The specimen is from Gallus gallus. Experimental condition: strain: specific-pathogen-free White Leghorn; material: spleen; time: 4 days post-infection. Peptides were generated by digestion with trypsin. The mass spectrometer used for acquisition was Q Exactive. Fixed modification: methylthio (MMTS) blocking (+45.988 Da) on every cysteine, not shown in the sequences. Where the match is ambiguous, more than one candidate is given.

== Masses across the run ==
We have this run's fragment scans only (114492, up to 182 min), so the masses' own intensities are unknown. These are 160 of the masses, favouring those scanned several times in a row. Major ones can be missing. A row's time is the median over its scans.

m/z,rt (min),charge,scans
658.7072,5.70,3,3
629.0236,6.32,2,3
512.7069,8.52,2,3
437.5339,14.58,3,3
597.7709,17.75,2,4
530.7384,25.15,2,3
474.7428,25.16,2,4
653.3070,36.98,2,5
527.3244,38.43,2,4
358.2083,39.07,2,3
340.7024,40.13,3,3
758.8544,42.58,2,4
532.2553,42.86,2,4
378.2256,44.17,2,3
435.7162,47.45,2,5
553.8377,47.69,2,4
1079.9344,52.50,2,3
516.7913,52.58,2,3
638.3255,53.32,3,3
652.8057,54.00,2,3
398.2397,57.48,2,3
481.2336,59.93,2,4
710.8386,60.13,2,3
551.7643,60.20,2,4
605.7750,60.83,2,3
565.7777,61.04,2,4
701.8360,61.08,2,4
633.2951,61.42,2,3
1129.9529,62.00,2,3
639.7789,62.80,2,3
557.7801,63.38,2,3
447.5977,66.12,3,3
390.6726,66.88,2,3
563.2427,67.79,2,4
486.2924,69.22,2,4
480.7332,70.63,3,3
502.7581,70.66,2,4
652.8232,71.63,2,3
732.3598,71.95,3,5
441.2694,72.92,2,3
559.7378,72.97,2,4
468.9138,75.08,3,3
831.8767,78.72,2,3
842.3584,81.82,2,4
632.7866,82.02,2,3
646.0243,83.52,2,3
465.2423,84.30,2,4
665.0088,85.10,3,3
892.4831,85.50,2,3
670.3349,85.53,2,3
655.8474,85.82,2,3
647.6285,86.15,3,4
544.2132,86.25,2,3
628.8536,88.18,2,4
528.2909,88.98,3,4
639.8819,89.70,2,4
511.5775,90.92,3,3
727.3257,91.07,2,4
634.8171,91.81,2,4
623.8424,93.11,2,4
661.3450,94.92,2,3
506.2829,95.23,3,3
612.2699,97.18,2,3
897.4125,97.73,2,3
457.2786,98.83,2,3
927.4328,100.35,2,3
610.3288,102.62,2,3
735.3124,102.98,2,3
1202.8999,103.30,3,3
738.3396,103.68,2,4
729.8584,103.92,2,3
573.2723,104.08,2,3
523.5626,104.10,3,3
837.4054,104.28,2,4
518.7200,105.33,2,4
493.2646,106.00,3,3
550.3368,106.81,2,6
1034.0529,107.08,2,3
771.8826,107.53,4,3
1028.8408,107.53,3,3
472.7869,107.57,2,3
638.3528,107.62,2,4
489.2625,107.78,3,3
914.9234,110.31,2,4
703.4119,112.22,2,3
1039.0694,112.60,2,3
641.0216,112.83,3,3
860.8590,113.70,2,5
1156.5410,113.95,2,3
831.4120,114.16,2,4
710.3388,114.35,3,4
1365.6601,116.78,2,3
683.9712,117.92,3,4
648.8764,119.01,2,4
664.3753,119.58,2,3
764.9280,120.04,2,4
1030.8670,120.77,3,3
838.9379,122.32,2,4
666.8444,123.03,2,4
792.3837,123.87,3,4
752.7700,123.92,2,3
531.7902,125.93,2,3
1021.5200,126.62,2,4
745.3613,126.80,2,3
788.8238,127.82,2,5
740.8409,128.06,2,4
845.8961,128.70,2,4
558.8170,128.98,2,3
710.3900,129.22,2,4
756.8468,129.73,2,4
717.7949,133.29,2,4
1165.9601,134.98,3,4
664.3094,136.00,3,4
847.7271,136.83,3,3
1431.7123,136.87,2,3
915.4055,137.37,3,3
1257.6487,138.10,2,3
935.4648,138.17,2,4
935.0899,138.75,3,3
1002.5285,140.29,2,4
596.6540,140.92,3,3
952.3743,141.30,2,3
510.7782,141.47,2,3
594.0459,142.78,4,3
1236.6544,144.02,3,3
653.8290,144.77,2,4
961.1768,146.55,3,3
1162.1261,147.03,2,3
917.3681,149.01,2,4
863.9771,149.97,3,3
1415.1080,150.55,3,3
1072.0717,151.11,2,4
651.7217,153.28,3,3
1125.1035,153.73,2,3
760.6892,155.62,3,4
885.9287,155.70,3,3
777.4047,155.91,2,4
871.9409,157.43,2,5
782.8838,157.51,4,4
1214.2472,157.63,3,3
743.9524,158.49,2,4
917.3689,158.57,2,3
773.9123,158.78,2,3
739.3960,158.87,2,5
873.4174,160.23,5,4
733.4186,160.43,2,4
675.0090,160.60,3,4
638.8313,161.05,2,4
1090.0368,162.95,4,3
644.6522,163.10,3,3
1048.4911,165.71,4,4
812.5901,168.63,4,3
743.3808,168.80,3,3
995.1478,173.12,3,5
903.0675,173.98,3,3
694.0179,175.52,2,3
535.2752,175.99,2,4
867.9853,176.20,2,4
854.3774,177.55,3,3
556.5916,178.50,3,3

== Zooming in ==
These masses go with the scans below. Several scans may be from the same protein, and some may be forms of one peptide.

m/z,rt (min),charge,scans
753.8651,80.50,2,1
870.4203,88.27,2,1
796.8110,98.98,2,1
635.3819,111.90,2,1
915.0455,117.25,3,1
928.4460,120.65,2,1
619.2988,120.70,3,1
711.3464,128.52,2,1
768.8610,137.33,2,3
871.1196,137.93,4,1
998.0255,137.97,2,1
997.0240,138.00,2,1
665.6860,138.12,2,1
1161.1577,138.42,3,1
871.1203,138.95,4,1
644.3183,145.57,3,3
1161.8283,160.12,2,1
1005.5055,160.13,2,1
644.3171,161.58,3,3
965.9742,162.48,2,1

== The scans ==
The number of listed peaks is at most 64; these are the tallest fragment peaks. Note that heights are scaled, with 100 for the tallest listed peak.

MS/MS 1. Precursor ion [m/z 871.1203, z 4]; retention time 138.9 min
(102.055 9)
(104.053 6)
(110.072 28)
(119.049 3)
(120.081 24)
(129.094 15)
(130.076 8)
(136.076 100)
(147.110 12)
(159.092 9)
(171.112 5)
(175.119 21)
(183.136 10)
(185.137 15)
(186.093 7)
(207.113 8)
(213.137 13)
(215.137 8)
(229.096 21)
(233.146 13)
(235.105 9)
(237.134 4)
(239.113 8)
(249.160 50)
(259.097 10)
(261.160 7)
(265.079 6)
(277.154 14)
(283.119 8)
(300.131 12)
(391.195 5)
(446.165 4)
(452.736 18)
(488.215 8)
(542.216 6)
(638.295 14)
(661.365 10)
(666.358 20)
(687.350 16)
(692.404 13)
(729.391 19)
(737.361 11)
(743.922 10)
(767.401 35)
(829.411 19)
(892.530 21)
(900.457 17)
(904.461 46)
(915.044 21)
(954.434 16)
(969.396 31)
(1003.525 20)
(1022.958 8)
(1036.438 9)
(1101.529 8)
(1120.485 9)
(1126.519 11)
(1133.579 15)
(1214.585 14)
Hits:
1. YLNNAYACDEFSHTCPADEEIVHTYASVAR (good)
Identified fragments: Imm-E 102.055 | Imm-H 110.072 | Imm-F 120.081 | Imm-Y 136.076 | VA internal 171.112 | y1 175.119 | AY-CO internal 207.113 | AY internal 235.105 | VH internal 237.134 | HT internal 239.113 | a2 249.160 | b2 277.154 | NNA internal 300.131 | b3 391.195 | y8 2+ 452.736 | b4-NH3 488.215 | y6 666.358 | y7 767.401 | y15 2+ 829.411 | y8 904.461 | y24 3+ 915.044 | y17 2+ 954.434 | y25 3+ 969.396 | y9 1003.525 | y18 2+ 1022.958

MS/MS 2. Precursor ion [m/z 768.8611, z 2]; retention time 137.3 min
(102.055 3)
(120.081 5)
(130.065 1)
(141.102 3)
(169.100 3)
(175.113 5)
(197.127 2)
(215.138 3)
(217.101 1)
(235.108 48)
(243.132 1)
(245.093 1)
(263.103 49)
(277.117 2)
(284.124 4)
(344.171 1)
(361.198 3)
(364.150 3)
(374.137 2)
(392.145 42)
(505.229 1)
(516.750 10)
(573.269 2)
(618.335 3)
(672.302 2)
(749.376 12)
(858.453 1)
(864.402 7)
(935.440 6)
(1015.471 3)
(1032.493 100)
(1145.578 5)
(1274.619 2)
Hits:
1. DFEIPADMTGVWR (firm)
Identified fragments: Imm-E 102.055 | Imm-F 120.081 | EI-CO internal 215.138 | a2 235.108 | EI internal 243.132 | b2-H2O 245.093 | b2 263.103 | FE internal 277.117 | PAD internal 284.124 | y2-NH3 344.171 | y2 361.198 | a3 364.150 | b3-H2O 374.137 | b3 392.145 | b4 505.229 | y9 2+ 516.750 | y5 618.335 | y6 749.376 | y7 864.402 | y8 935.440 | y9-NH3 1015.471 | y9 1032.493 | y10 1145.578 | y11 1274.619

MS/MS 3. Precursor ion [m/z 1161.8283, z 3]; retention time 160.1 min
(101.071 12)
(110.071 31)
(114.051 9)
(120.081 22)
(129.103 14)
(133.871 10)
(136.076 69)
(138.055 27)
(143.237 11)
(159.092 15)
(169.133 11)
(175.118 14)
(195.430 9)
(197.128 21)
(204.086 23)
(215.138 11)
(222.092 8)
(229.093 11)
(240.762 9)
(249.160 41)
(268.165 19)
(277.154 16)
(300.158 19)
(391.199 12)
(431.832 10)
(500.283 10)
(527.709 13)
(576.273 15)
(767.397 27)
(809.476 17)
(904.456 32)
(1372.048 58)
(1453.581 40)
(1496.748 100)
Hits:
1. YLNNAYACDEFSHTCPADEEIVHTYASVAR via the M+2 peak (tentative)
Identified fragments: Imm-H 110.071 | Imm-F 120.081 | Imm-Y 136.076 | y1 175.118 | NN internal 229.093 | a2 249.160 | b2 277.154 | b3 391.199 | b5 576.273 | y7 767.397 | y8 904.456 | y24 2+ 1372.048 | y25 2+ 1453.581

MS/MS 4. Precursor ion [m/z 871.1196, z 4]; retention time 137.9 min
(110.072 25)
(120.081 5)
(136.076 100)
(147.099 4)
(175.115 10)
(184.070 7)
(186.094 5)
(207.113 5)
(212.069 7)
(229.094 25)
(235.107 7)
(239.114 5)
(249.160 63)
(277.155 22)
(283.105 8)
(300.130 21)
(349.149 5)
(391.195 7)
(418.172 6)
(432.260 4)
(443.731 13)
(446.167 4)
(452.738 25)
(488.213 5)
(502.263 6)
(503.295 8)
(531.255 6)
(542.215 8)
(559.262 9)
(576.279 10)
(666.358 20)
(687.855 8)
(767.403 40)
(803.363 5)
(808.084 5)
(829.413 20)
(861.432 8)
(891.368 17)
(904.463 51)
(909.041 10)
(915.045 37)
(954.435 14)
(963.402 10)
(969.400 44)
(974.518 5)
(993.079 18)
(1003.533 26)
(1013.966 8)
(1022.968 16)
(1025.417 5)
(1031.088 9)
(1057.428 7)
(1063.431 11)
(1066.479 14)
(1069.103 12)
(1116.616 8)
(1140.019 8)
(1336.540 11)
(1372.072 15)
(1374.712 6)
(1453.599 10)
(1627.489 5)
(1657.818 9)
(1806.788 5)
The same precursor as scan 1. Recurring here: that scan's y8, y8 2+, y9, y15 2+, y17 2+, y18 2+, y24 3+ and y25 3+.
Hits:
1. YLNNAYACDEFSHTCPADEEIVHTYASVAR (firm)
Identified fragments: Imm-H 110.072 | Imm-F 120.081 | Imm-Y 136.076 | AY-CO internal 207.113 | NN internal 229.094 | AY internal 235.107 | HT internal 239.114 | a2 249.160 | b2 277.155 | NNA internal 300.130 | NAY internal 349.149 | b3 391.195 | y4 432.260 | y8-H2O 2+ 443.731 | y8 2+ 452.738 | b4-NH3 488.213 | y9 2+ 502.263 | y5 503.295 | b5 576.279 | y6 666.358 | y12 2+ 687.855 | y7 767.403 | y21 3+ 803.363 | y15 2+ 829.413 | y23 3+ 891.368 | y8 904.463 | y24 3+ 915.045 | y17 2+ 954.435 | y25 3+ 969.400 | y26 3+ 993.079 | y9 1003.533 | y18-H2O 2+ 1013.966 | y18 2+ 1022.968 | y27 3+ 1031.088 | y19 2+ 1066.479 | y28 3+ 1069.103 | y10 1116.616 | y20 2+ 1140.019 | y23 2+ 1336.540 | y24 2+ 1372.072 | y12 1374.712 | y25 2+ 1453.599 | y15 1657.818

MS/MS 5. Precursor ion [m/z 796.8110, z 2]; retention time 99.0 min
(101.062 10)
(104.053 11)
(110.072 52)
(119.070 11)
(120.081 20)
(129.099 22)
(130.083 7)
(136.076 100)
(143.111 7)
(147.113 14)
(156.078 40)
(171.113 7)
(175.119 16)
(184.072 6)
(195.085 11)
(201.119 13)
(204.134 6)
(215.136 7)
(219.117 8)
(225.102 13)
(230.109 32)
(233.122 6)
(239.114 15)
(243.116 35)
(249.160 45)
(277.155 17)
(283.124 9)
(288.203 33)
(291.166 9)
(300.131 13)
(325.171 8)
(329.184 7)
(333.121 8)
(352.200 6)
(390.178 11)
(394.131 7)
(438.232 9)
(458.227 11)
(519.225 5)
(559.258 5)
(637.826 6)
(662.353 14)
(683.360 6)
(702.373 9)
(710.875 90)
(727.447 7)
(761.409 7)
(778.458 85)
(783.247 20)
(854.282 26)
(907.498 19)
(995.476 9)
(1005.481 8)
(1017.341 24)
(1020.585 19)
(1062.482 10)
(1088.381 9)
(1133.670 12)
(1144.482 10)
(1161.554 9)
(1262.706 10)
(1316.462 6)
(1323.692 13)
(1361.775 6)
Hits:
1. YLNNAYACDEFSH (firm)
Identified fragments: Imm-H 110.072 | Imm-F 120.081 | Imm-Y 136.076 | y1 156.078 | y2-H2O 225.102 | a2 249.160 | b2 277.155 | NNA internal 300.131 | y3 390.178 | y4 519.225 | b5-NH3 559.258 | y6 783.247 | y7 854.282 | y8 1017.341 | y9 1088.381 | y11 1316.462

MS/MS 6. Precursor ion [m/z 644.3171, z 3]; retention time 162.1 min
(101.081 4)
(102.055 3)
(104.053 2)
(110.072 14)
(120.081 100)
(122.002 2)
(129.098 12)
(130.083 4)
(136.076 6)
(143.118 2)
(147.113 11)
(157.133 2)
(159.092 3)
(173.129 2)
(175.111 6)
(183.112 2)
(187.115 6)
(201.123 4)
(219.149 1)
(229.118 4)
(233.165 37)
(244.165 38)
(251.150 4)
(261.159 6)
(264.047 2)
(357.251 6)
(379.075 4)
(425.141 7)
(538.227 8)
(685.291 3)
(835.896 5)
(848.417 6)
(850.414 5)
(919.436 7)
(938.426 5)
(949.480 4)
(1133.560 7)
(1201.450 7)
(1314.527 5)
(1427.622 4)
Hits:
1. FLDGDHLTLADCNLLPK (firm)
Identified fragments: Imm-H 110.072 | Imm-F 120.081 | y1 147.113 | LD-CO internal 201.123 | LD internal 229.118 | a2 233.165 | y2 244.165 | HL internal 251.150 | b2 261.159 | CN internal 264.047 | y3 357.251 | DCN internal 379.075 | DGDH internal 425.141 | b6 685.291 | y15 2+ 835.896 | y8 919.436 | y10 1133.560

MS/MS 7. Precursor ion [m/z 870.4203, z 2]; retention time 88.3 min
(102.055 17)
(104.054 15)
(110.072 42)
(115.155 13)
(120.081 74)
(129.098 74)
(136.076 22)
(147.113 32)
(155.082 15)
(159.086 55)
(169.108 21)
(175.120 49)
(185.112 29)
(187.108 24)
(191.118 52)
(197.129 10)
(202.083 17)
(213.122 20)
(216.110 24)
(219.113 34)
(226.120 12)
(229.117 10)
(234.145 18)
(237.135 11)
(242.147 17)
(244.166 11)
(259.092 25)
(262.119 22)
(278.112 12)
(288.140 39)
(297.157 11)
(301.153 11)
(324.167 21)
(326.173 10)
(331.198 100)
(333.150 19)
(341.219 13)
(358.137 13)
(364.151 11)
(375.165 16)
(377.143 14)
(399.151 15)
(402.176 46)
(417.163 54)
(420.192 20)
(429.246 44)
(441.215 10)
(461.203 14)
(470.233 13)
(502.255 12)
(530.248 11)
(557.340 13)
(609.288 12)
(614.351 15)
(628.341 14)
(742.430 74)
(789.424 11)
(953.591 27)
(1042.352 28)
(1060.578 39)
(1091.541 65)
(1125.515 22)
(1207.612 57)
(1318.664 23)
Hits:
1. AFNSIDPTFDNSVPSK via the M+1 peak (good)
Identified fragments: Imm-F 120.081 | y1 147.113 | a2 191.118 | b2 219.113 | y2 234.145 | NSV internal 301.153 | IDP internal 326.173 | y3 331.198 | TFD internal 364.151 | FDN internal 377.143 | b4-H2O 402.176 | b4 420.192 | DPTF internal 461.203 | y10 1091.541

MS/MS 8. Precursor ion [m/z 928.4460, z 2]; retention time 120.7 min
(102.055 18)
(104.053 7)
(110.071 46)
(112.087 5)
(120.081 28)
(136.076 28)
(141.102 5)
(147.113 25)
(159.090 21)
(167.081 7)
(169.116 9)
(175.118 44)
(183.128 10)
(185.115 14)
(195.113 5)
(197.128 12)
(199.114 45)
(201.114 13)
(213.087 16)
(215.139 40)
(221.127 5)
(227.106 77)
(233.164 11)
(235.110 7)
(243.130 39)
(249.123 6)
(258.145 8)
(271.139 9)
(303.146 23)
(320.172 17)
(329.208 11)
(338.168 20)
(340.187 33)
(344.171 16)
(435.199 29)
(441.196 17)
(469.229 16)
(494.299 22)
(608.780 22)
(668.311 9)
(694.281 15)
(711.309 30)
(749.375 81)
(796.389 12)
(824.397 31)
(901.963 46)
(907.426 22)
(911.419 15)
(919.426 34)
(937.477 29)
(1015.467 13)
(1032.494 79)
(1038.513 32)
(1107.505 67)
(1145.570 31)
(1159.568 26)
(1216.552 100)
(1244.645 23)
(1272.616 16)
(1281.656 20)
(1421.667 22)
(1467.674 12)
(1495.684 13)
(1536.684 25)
Against scan 2, this peptide measures about 319.17 Da heavier. The peaks in common include that scan's y6, y9 and y10. Moved by the same mass: scan 2's b3 to 711.309 (b5 here), b4 to 824.397 (b6 here).
Hits:
1. YRDFEIPADMTGVWR (firm)
Identified fragments: Imm-E 102.055 | Imm-M 104.053 | Imm-R-NH3 112.087 | Imm-F 120.081 | Imm-Y 136.076 | Imm-W 159.090 | y1 175.118 | TGV internal 258.145 | b2-NH3 303.146 | b2 320.172 | EIP internal 340.187 | y2-NH3 344.171 | b3 435.199 | b5-NH3 694.281 | b5 711.309 | y6 749.375 | b6 824.397 | p-H2O 2+ 919.426 | y9-NH3 1015.467 | y9 1032.494 | b9 1107.505 | y10 1145.570 | b13 1495.684

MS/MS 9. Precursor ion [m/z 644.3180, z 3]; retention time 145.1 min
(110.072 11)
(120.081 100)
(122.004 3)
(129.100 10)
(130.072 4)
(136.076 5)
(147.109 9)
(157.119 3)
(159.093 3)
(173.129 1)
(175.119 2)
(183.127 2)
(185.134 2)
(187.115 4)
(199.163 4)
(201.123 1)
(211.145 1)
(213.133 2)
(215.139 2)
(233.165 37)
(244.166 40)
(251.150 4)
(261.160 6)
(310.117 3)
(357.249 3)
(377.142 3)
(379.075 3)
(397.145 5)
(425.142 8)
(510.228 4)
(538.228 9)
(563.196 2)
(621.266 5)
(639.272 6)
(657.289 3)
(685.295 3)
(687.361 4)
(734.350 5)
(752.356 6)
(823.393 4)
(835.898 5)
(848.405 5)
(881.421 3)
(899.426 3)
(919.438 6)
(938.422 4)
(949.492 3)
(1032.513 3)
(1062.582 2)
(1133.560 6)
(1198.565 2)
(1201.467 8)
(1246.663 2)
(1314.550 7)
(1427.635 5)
The same precursor as scan 6, but 17 min earlier. Recurring here: scan 6's b2, b6, y2, y3, y8, y10 and y15 2+.
Hits:
1. FLDGDHLTLADCNLLPK (firm)
Identified fragments: Imm-H 110.072 | Imm-F 120.081 | LP internal 211.145 | LT internal 215.139 | a2 233.165 | y2 244.166 | HL internal 251.150 | b2 261.160 | GDH internal 310.117 | y3 357.249 | DCN internal 379.075 | DGDH internal 425.142 | b6 685.295 | y15 2+ 835.898 | y7 848.405 | b8-H2O 881.421 | b8 899.426 | y8 919.438 | y9 1032.513 | y10 1133.560 | b11 1198.565 | y11 1246.663

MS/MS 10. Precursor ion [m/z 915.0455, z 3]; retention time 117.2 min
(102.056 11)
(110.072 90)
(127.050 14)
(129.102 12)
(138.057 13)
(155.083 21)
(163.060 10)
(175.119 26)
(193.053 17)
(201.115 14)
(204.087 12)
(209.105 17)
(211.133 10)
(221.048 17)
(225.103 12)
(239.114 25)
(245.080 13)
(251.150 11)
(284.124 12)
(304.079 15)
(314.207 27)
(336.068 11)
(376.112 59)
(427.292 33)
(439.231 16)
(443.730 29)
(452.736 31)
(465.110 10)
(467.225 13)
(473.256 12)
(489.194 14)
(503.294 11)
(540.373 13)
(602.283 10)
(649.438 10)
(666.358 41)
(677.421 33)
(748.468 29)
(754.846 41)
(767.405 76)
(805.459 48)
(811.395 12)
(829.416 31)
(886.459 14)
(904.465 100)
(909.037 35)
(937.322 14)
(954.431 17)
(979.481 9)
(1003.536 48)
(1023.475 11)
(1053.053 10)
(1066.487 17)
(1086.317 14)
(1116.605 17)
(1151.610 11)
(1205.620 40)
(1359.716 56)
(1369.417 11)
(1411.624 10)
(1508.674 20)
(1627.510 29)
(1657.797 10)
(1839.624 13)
Relative to scan 4, the neutral mass is about 738.33 Da lighter. Shared peaks include that scan's y8, y8 2+, y9, y10, y15, y15 2+, y17 2+ and y19 2+.
Hits:
1. ACDEFSHTCPADEEIVHTYASVAR (firm)
Identified fragments: Imm-E 102.056 | Imm-H 110.072 | y1 175.119 | HT internal 239.114 | PAD internal 284.124 | b3 336.068 | y8-H2O 2+ 443.730 | y8 2+ 452.736 | b4 465.110 | y5 503.294 | y6 666.358 | y7 767.405 | y15 2+ 829.416 | y8-H2O 886.459 | y8 904.465 | p-H2O 3+ 909.037 | b8 937.322 | y17 2+ 954.431 | y9 1003.536 | y19 2+ 1066.487 | b9 1086.317 | y10 1116.605 | b12 1369.417 | b14 1627.510 | y15 1657.797

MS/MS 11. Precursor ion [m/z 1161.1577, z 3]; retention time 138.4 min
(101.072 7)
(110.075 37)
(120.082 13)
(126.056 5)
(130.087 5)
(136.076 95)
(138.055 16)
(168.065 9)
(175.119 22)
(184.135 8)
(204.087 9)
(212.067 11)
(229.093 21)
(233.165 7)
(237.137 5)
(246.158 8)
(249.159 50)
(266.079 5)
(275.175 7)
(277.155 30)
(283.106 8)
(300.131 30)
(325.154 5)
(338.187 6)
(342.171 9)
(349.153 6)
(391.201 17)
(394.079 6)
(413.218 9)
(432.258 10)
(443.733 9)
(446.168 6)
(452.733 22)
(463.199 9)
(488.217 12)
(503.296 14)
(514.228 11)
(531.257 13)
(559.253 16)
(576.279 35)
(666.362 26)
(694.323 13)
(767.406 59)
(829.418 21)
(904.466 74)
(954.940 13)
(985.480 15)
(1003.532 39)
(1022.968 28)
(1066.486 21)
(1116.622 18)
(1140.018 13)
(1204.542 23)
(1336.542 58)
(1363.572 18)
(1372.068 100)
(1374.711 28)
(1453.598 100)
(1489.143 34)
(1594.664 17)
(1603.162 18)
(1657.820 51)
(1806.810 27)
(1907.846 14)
The same neutral mass as scan 1, at another charge. Recurring here: that scan's y1, y6, y7, y8, y8 2+, y9, y15 2+ and y18 2+.
Hits:
1. YLNNAYACDEFSHTCPADEEIVHTYASVAR (firm)
Identified fragments: Imm-F 120.082 | Imm-Y 136.076 | y1 175.119 | NN internal 229.093 | VH internal 237.137 | y2 246.158 | a2 249.159 | b2 277.155 | NNA internal 300.131 | NAY internal 349.153 | b3 391.201 | LNNA internal 413.218 | y4 432.258 | y8-H2O 2+ 443.733 | y8 2+ 452.733 | b4-NH3 488.217 | y5 503.296 | b5-NH3 559.253 | b5 576.279 | y6 666.362 | y7 767.406 | y15 2+ 829.418 | y8 904.466 | y9 1003.532 | y18 2+ 1022.968 | y19 2+ 1066.486 | y10 1116.622 | y20 2+ 1140.018 | y21 2+ 1204.542 | y23 2+ 1336.542 | y24-NH3 2+ 1363.572 | y24 2+ 1372.068 | y12 1374.711 | y25 2+ 1453.598 | y26 2+ 1489.143 | y28-NH3 2+ 1594.664 | y28 2+ 1603.162 | y15 1657.820 | y16 1806.810 | y17 1907.846

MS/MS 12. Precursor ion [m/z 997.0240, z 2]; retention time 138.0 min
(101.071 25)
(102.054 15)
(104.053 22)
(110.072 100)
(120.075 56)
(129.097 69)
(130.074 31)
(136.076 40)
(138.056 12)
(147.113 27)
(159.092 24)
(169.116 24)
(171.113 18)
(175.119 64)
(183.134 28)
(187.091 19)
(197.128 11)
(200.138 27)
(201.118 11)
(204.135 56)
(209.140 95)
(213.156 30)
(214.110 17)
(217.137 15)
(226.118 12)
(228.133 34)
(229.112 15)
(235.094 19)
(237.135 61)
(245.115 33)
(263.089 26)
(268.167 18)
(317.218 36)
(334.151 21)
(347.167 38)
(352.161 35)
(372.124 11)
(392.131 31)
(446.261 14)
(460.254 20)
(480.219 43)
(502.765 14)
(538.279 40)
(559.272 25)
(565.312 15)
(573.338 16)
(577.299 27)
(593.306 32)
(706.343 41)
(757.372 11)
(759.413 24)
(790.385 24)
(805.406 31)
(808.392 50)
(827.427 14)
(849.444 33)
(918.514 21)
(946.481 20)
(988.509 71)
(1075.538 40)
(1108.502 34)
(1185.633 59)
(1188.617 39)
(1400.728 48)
Hits:
1. HVDQINTPVAIVEMELGK (firm)
Identified fragments: Imm-Q 101.071 | Imm-E 102.054 | Imm-M 104.053 | Imm-H 110.072 | y1 147.113 | VA internal 171.113 | PV internal 197.128 | IN-CO internal 200.138 | y2 204.135 | a2 209.140 | IN internal 228.133 | b2 237.135 | PVA internal 268.167 | y3 317.218 | b3-H2O 334.151 | b3 352.161 | y4 446.261 | b4 480.219 | b9 2+ 502.765 | b10 2+ 538.279 | a5 565.312 | y5 577.299 | b5 593.306 | y6 706.343 | b7-H2O 790.385 | y7 805.406 | b7 808.392 | y8 918.514 | p-NH3 2+ 988.509 | b10 1075.538 | y11 1185.633 | b11 1188.617 | y13 1400.728

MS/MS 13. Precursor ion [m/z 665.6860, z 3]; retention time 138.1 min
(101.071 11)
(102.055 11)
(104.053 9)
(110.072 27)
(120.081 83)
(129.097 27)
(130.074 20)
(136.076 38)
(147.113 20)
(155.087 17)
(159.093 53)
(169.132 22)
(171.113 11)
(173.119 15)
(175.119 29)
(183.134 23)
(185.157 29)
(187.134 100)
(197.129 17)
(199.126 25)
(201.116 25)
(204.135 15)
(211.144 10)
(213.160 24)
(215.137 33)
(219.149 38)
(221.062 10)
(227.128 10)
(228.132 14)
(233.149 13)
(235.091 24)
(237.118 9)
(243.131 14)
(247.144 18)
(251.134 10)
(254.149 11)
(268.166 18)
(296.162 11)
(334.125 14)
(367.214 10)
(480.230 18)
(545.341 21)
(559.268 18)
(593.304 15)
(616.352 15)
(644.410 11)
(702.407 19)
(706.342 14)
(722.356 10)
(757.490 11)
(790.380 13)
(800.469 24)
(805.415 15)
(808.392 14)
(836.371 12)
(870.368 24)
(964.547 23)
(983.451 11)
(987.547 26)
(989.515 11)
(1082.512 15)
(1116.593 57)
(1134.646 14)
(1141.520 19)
Hits:
1. HVDQINTPVAIVEMELGK via the M+2 peak (fair)
Identified fragments: Imm-Q 101.071 | Imm-E 102.055 | Imm-M 104.053 | Imm-H 110.072 | y1 147.113 | y2 204.135 | b5 593.304 | y6 706.342 | b7-H2O 790.380 | y7 805.415 | b7 808.392

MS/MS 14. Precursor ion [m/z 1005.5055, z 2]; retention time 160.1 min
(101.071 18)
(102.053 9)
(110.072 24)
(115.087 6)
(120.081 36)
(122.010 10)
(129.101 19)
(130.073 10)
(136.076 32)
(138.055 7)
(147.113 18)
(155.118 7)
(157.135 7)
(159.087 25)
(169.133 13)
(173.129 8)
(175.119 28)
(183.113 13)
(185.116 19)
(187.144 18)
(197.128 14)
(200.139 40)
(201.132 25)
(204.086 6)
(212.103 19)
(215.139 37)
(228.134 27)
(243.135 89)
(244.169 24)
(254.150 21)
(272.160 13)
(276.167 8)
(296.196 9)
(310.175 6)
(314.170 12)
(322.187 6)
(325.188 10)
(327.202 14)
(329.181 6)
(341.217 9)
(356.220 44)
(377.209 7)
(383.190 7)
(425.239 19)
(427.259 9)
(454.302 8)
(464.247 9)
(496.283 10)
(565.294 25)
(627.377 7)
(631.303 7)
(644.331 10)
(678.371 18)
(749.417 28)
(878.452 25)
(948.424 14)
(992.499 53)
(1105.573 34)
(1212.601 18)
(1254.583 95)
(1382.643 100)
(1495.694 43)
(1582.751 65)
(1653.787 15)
Hits:
1. LELASLQCLNEALTSTTR via the M+1 peak (firm)
Identified fragments: Imm-Q 101.071 | y1 175.119 | LN-CO internal 200.139 | a2 215.139 | LN internal 228.134 | b2 243.135 | LAS-H2O internal 254.150 | LAS internal 272.160 | y2 276.167 | ELA internal 314.170 | SLQ internal 329.181 | b3 356.220 | y3 377.209 | b4 427.259 | y4 464.247 | b5-H2O 496.283 | y5 565.294 | b6 627.377 | y6 678.371 | y7 749.417 | y8 878.452 | y9 992.499 | y10 1105.573 | y11 1254.583 | y12 1382.643 | y13 1495.694 | y14 1582.751 | y15 1653.787

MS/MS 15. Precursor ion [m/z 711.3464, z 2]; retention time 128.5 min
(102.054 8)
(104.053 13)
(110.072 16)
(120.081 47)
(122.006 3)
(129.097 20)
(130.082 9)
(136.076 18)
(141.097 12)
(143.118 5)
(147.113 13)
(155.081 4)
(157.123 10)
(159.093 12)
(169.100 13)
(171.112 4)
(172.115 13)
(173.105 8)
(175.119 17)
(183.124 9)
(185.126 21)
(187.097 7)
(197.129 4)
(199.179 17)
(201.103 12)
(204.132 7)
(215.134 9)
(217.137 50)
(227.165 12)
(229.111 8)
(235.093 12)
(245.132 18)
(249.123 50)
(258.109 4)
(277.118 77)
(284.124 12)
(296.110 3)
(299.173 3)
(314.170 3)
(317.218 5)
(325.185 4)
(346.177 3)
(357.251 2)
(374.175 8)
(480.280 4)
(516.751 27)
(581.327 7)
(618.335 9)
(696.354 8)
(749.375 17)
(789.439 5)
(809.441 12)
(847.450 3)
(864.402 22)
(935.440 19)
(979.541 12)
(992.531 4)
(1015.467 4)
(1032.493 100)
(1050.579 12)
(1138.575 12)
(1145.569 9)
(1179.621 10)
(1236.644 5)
Compared with scan 2, the neutral mass is about 115.03 Da lighter. The peaks in common include that scan's y5, y6, y7, y8, y9, y9 2+ and y10. Moved by the same mass: that scan's b3 to 277.118 (b2 here).
Hits:
1. FEIPADMTGVWR (firm)
Identified fragments: Imm-E 102.054 | Imm-M 104.053 | Imm-F 120.081 | Imm-W 159.093 | y1 175.119 | a2 249.123 | b2 277.118 | PAD internal 284.124 | y9 2+ 516.751 | y5 618.335 | y6 749.375 | y7 864.402 | y8 935.440 | y9-NH3 1015.467 | y9 1032.493 | y10 1145.569

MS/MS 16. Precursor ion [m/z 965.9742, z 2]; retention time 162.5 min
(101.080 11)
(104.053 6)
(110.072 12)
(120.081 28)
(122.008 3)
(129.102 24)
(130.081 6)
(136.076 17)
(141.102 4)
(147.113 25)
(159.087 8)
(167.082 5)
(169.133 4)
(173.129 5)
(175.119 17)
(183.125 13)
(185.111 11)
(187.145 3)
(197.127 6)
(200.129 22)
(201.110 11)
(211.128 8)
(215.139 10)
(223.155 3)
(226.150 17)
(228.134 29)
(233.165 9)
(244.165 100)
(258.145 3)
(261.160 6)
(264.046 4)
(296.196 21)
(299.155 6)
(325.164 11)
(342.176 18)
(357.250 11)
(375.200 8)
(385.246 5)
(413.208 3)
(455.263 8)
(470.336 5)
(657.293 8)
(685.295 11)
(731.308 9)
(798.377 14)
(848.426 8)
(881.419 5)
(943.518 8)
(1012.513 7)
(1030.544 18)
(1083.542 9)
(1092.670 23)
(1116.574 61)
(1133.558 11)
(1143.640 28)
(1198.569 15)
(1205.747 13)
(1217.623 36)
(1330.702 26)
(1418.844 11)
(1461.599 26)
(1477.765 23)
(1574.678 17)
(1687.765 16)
Same neutral mass as scan 9, at another charge, but 17 min later. Recurring here: that scan's b2, b6, b11, y2, y3 and y10.
Hits:
1. FLDGDHLTLADCNLLPK (firm)
Identified fragments: Imm-H 110.072 | Imm-F 120.081 | y1-H2O 129.102 | y1 147.113 | a2 233.165 | y2 244.165 | b2 261.160 | y3 357.250 | y4 470.336 | a6 657.293 | b6 685.295 | b13 2+ 731.308 | b7 798.377 | b8-H2O 881.419 | b9 1012.513 | b10 1083.542 | y10 1133.558 | b11 1198.569 | b13 1461.599 | b14 1574.678 | b15 1687.765

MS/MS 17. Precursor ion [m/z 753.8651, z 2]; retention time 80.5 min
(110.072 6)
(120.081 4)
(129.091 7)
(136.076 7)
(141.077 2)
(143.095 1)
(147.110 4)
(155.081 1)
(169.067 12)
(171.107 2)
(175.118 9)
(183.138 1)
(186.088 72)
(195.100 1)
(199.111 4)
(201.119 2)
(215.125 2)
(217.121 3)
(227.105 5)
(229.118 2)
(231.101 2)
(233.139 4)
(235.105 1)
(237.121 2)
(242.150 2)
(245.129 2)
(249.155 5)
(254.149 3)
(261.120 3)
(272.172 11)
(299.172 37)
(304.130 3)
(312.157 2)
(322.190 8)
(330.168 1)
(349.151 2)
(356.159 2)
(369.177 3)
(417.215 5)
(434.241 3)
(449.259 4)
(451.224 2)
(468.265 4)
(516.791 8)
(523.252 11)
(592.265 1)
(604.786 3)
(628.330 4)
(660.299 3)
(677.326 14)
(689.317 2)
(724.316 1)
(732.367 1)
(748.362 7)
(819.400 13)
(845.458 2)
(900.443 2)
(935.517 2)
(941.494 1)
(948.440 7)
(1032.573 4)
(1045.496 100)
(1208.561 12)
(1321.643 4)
Hits:
1. GQLYPEAAPEEFR (firm)
Identified fragments: Imm-F 120.081 | Imm-Y 136.076 | y1 175.118 | b2 186.088 | PE internal 227.105 | QL internal 242.150 | b3 299.172 | y2 322.190 | PEAA internal 369.177 | y9 2+ 523.252 | y10 2+ 604.786 | y5-NH3 660.299 | y5 677.326 | y6 748.362 | y7 819.400 | y8 948.440 | y9 1045.496 | y10 1208.561 | y11 1321.643

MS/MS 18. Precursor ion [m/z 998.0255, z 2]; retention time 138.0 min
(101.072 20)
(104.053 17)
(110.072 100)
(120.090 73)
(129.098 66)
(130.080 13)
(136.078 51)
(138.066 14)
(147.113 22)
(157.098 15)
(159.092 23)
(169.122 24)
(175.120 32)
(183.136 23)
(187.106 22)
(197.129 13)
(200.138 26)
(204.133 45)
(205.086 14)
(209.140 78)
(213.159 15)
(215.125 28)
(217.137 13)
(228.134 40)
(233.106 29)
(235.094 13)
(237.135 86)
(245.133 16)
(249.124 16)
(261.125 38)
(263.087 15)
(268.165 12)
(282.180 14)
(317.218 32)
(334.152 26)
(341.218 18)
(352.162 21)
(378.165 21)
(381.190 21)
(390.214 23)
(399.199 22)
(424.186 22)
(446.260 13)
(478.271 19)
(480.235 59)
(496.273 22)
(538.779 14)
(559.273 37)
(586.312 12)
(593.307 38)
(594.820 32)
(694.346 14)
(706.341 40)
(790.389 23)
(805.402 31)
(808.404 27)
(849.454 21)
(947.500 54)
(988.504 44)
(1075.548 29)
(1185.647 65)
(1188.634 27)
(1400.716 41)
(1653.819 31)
Hits:
1. HVDQINTPVAIVEMELGK via the M+2 peak (firm)
Identified fragments: Imm-Q 101.072 | Imm-M 104.053 | Imm-H 110.072 | y1 147.113 | y2-NH3 187.106 | PV internal 197.129 | IN-CO internal 200.138 | y2 204.133 | a2 209.140 | IV internal 213.159 | IN internal 228.134 | b2 237.135 | PVA internal 268.165 | y3 317.218 | b3-H2O 334.152 | b3 352.162 | y4 446.260 | b11-NH3 2+ 586.312 | b5 593.307 | b11 2+ 594.820 | y6 706.341 | b7-H2O 790.389 | y7 805.402 | b7 808.404 | p-NH3 2+ 988.504 | b10 1075.548 | y11 1185.647 | b11 1188.634

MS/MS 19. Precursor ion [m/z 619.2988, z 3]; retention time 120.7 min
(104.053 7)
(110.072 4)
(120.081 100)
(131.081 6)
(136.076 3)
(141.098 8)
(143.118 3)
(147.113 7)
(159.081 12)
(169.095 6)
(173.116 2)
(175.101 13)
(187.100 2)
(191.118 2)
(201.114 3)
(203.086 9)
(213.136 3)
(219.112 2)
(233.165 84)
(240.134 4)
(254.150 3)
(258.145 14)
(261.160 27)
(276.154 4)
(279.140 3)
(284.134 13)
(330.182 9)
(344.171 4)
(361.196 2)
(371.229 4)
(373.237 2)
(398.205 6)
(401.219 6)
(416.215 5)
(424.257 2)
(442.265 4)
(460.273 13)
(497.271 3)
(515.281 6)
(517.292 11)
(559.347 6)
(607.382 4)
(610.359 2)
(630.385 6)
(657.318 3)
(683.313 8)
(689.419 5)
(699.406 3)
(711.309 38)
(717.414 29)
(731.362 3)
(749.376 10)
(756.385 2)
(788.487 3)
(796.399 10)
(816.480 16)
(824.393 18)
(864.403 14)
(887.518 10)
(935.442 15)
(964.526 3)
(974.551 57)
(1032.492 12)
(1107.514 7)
Same neutral mass as scan 8, in a different charge state and at about the same time. Recurring here: scan 8's b5, b6, b9, y6 and y9.
Hits:
1. YRDFEIPADMTGVWR (firm)
Identified fragments: Imm-M 104.053 | Imm-F 120.081 | Imm-Y 136.076 | TGV-H2O internal 240.134 | TGV internal 258.145 | y2-NH3 344.171 | y2 361.196 | y4 517.292 | a5 683.313 | b5 711.309 | y6-H2O 731.362 | y6 749.376 | a6 796.399 | b6 824.393 | y7 864.403 | y8 935.442 | y9 1032.492 | b9 1107.514
Probably mixed in: FLSAVSAVLAEK/2 at m/z 617.86, with y1 147.113 | b2 261.160 | y2 276.154 | y5 559.347 | y6 630.385 | y7 717.414 | y8 816.480 | y9 887.518 | y10 974.551

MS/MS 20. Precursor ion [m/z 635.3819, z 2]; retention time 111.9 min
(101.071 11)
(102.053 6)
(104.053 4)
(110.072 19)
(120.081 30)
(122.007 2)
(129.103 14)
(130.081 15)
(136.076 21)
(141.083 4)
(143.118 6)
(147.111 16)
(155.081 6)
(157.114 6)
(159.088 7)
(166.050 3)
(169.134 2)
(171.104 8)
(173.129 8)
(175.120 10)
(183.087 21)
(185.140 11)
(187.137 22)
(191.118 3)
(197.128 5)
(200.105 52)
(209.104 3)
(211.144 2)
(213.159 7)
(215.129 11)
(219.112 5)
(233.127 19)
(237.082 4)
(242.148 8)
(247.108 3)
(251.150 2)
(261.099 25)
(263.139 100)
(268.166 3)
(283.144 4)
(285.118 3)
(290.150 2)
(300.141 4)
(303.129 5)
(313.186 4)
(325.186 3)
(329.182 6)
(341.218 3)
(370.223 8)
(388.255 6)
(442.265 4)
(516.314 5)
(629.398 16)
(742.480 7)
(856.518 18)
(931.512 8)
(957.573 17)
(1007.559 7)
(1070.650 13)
Hits:
1. AQLTNILQQIK (firm)
Identified fragments: Imm-Q 101.071 | y1-H2O 129.103 | y1 147.111 | b2 200.105 | b3 313.186 | LTN internal 329.182 | NIL internal 341.218 | y3 388.255 | LTNI internal 442.265 | y4 516.314 | y5 629.398 | y6 742.480 | y7 856.518 | y8 957.573 | y9 1070.650

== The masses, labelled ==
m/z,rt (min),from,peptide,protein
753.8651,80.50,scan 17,GQLYPEAAPEEFR,COMMD1
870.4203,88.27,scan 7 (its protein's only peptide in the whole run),AFNSIDPTFDNSVPSK via the M+1 peak,DNAJC2 (rests on one peptide)
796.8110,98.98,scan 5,YLNNAYACDEFSH,Chloride intracellular channel protein (Q5ZKI1)
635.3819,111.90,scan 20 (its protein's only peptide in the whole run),AQLTNILQQIK,RNF214 (rests on one peptide)
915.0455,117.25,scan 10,ACDEFSHTCPADEEIVHTYASVAR,Chloride intracellular channel protein (Q5ZKI1)
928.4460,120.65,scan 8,YRDFEIPADMTGVWR,Chloride intracellular channel protein (Q5ZKI1)
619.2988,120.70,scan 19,YRDFEIPADMTGVWR,Chloride intracellular channel protein (Q5ZKI1)
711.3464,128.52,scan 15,FEIPADMTGVWR,Chloride intracellular channel protein (Q5ZKI1)
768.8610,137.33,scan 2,DFEIPADMTGVWR,Chloride intracellular channel protein (Q5ZKI1)
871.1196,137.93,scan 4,YLNNAYACDEFSHTCPADEEIVHTYASVAR,Chloride intracellular channel protein (Q5ZKI1)
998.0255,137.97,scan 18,HVDQINTPVAIVEMELGK via the M+2 peak,COMMD1
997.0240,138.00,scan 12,HVDQINTPVAIVEMELGK,COMMD1
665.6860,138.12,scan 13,HVDQINTPVAIVEMELGK via the M+2 peak (uncertain),"COMMD1, if the peptide is right"
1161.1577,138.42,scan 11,YLNNAYACDEFSHTCPADEEIVHTYASVAR,Chloride intracellular channel protein (Q5ZKI1)
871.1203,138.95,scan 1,YLNNAYACDEFSHTCPADEEIVHTYASVAR,Chloride intracellular channel protein (Q5ZKI1)
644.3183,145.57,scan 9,FLDGDHLTLADCNLLPK,Chloride intracellular channel protein (Q5ZKI1)
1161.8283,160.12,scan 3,YLNNAYACDEFSHTCPADEEIVHTYASVAR via the M+2 peak (uncertain),"Chloride intracellular channel protein (Q5ZKI1), if the peptide is right"
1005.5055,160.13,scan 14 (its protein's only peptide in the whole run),LELASLQCLNEALTSTTR via the M+1 peak,DNAJC2 (rests on one peptide)
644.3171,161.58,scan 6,FLDGDHLTLADCNLLPK,Chloride intracellular channel protein (Q5ZKI1)
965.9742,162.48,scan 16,FLDGDHLTLADCNLLPK,Chloride intracellular channel protein (Q5ZKI1)

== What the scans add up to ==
- Scans 1, 2, 4, 5, 6, 8, 9, 10, 11, 15, 16 and 19: 7 peptides of Chloride intracellular channel protein (RCJMB04_10k5, Q5ZKI1). These scans cover residues 170-186 and 197-241 of its 244 residues. Scan 3 may belong here too.
- Scans 7 and 14: 2 peptides of DnaJ homolog subfamily C member 2 (DNAJC2, A0A8V0Y6K2). These scans cover residues 167-182 and 398-415 of its 632 residues.
- Scans 12, 17 and 18: 2 peptides of COMM domain-containing protein 1 (COMMD1, A0A8V0YX63). These scans cover residues 42-54 and 196-213 of its 251 residues. Scan 13 may belong here too.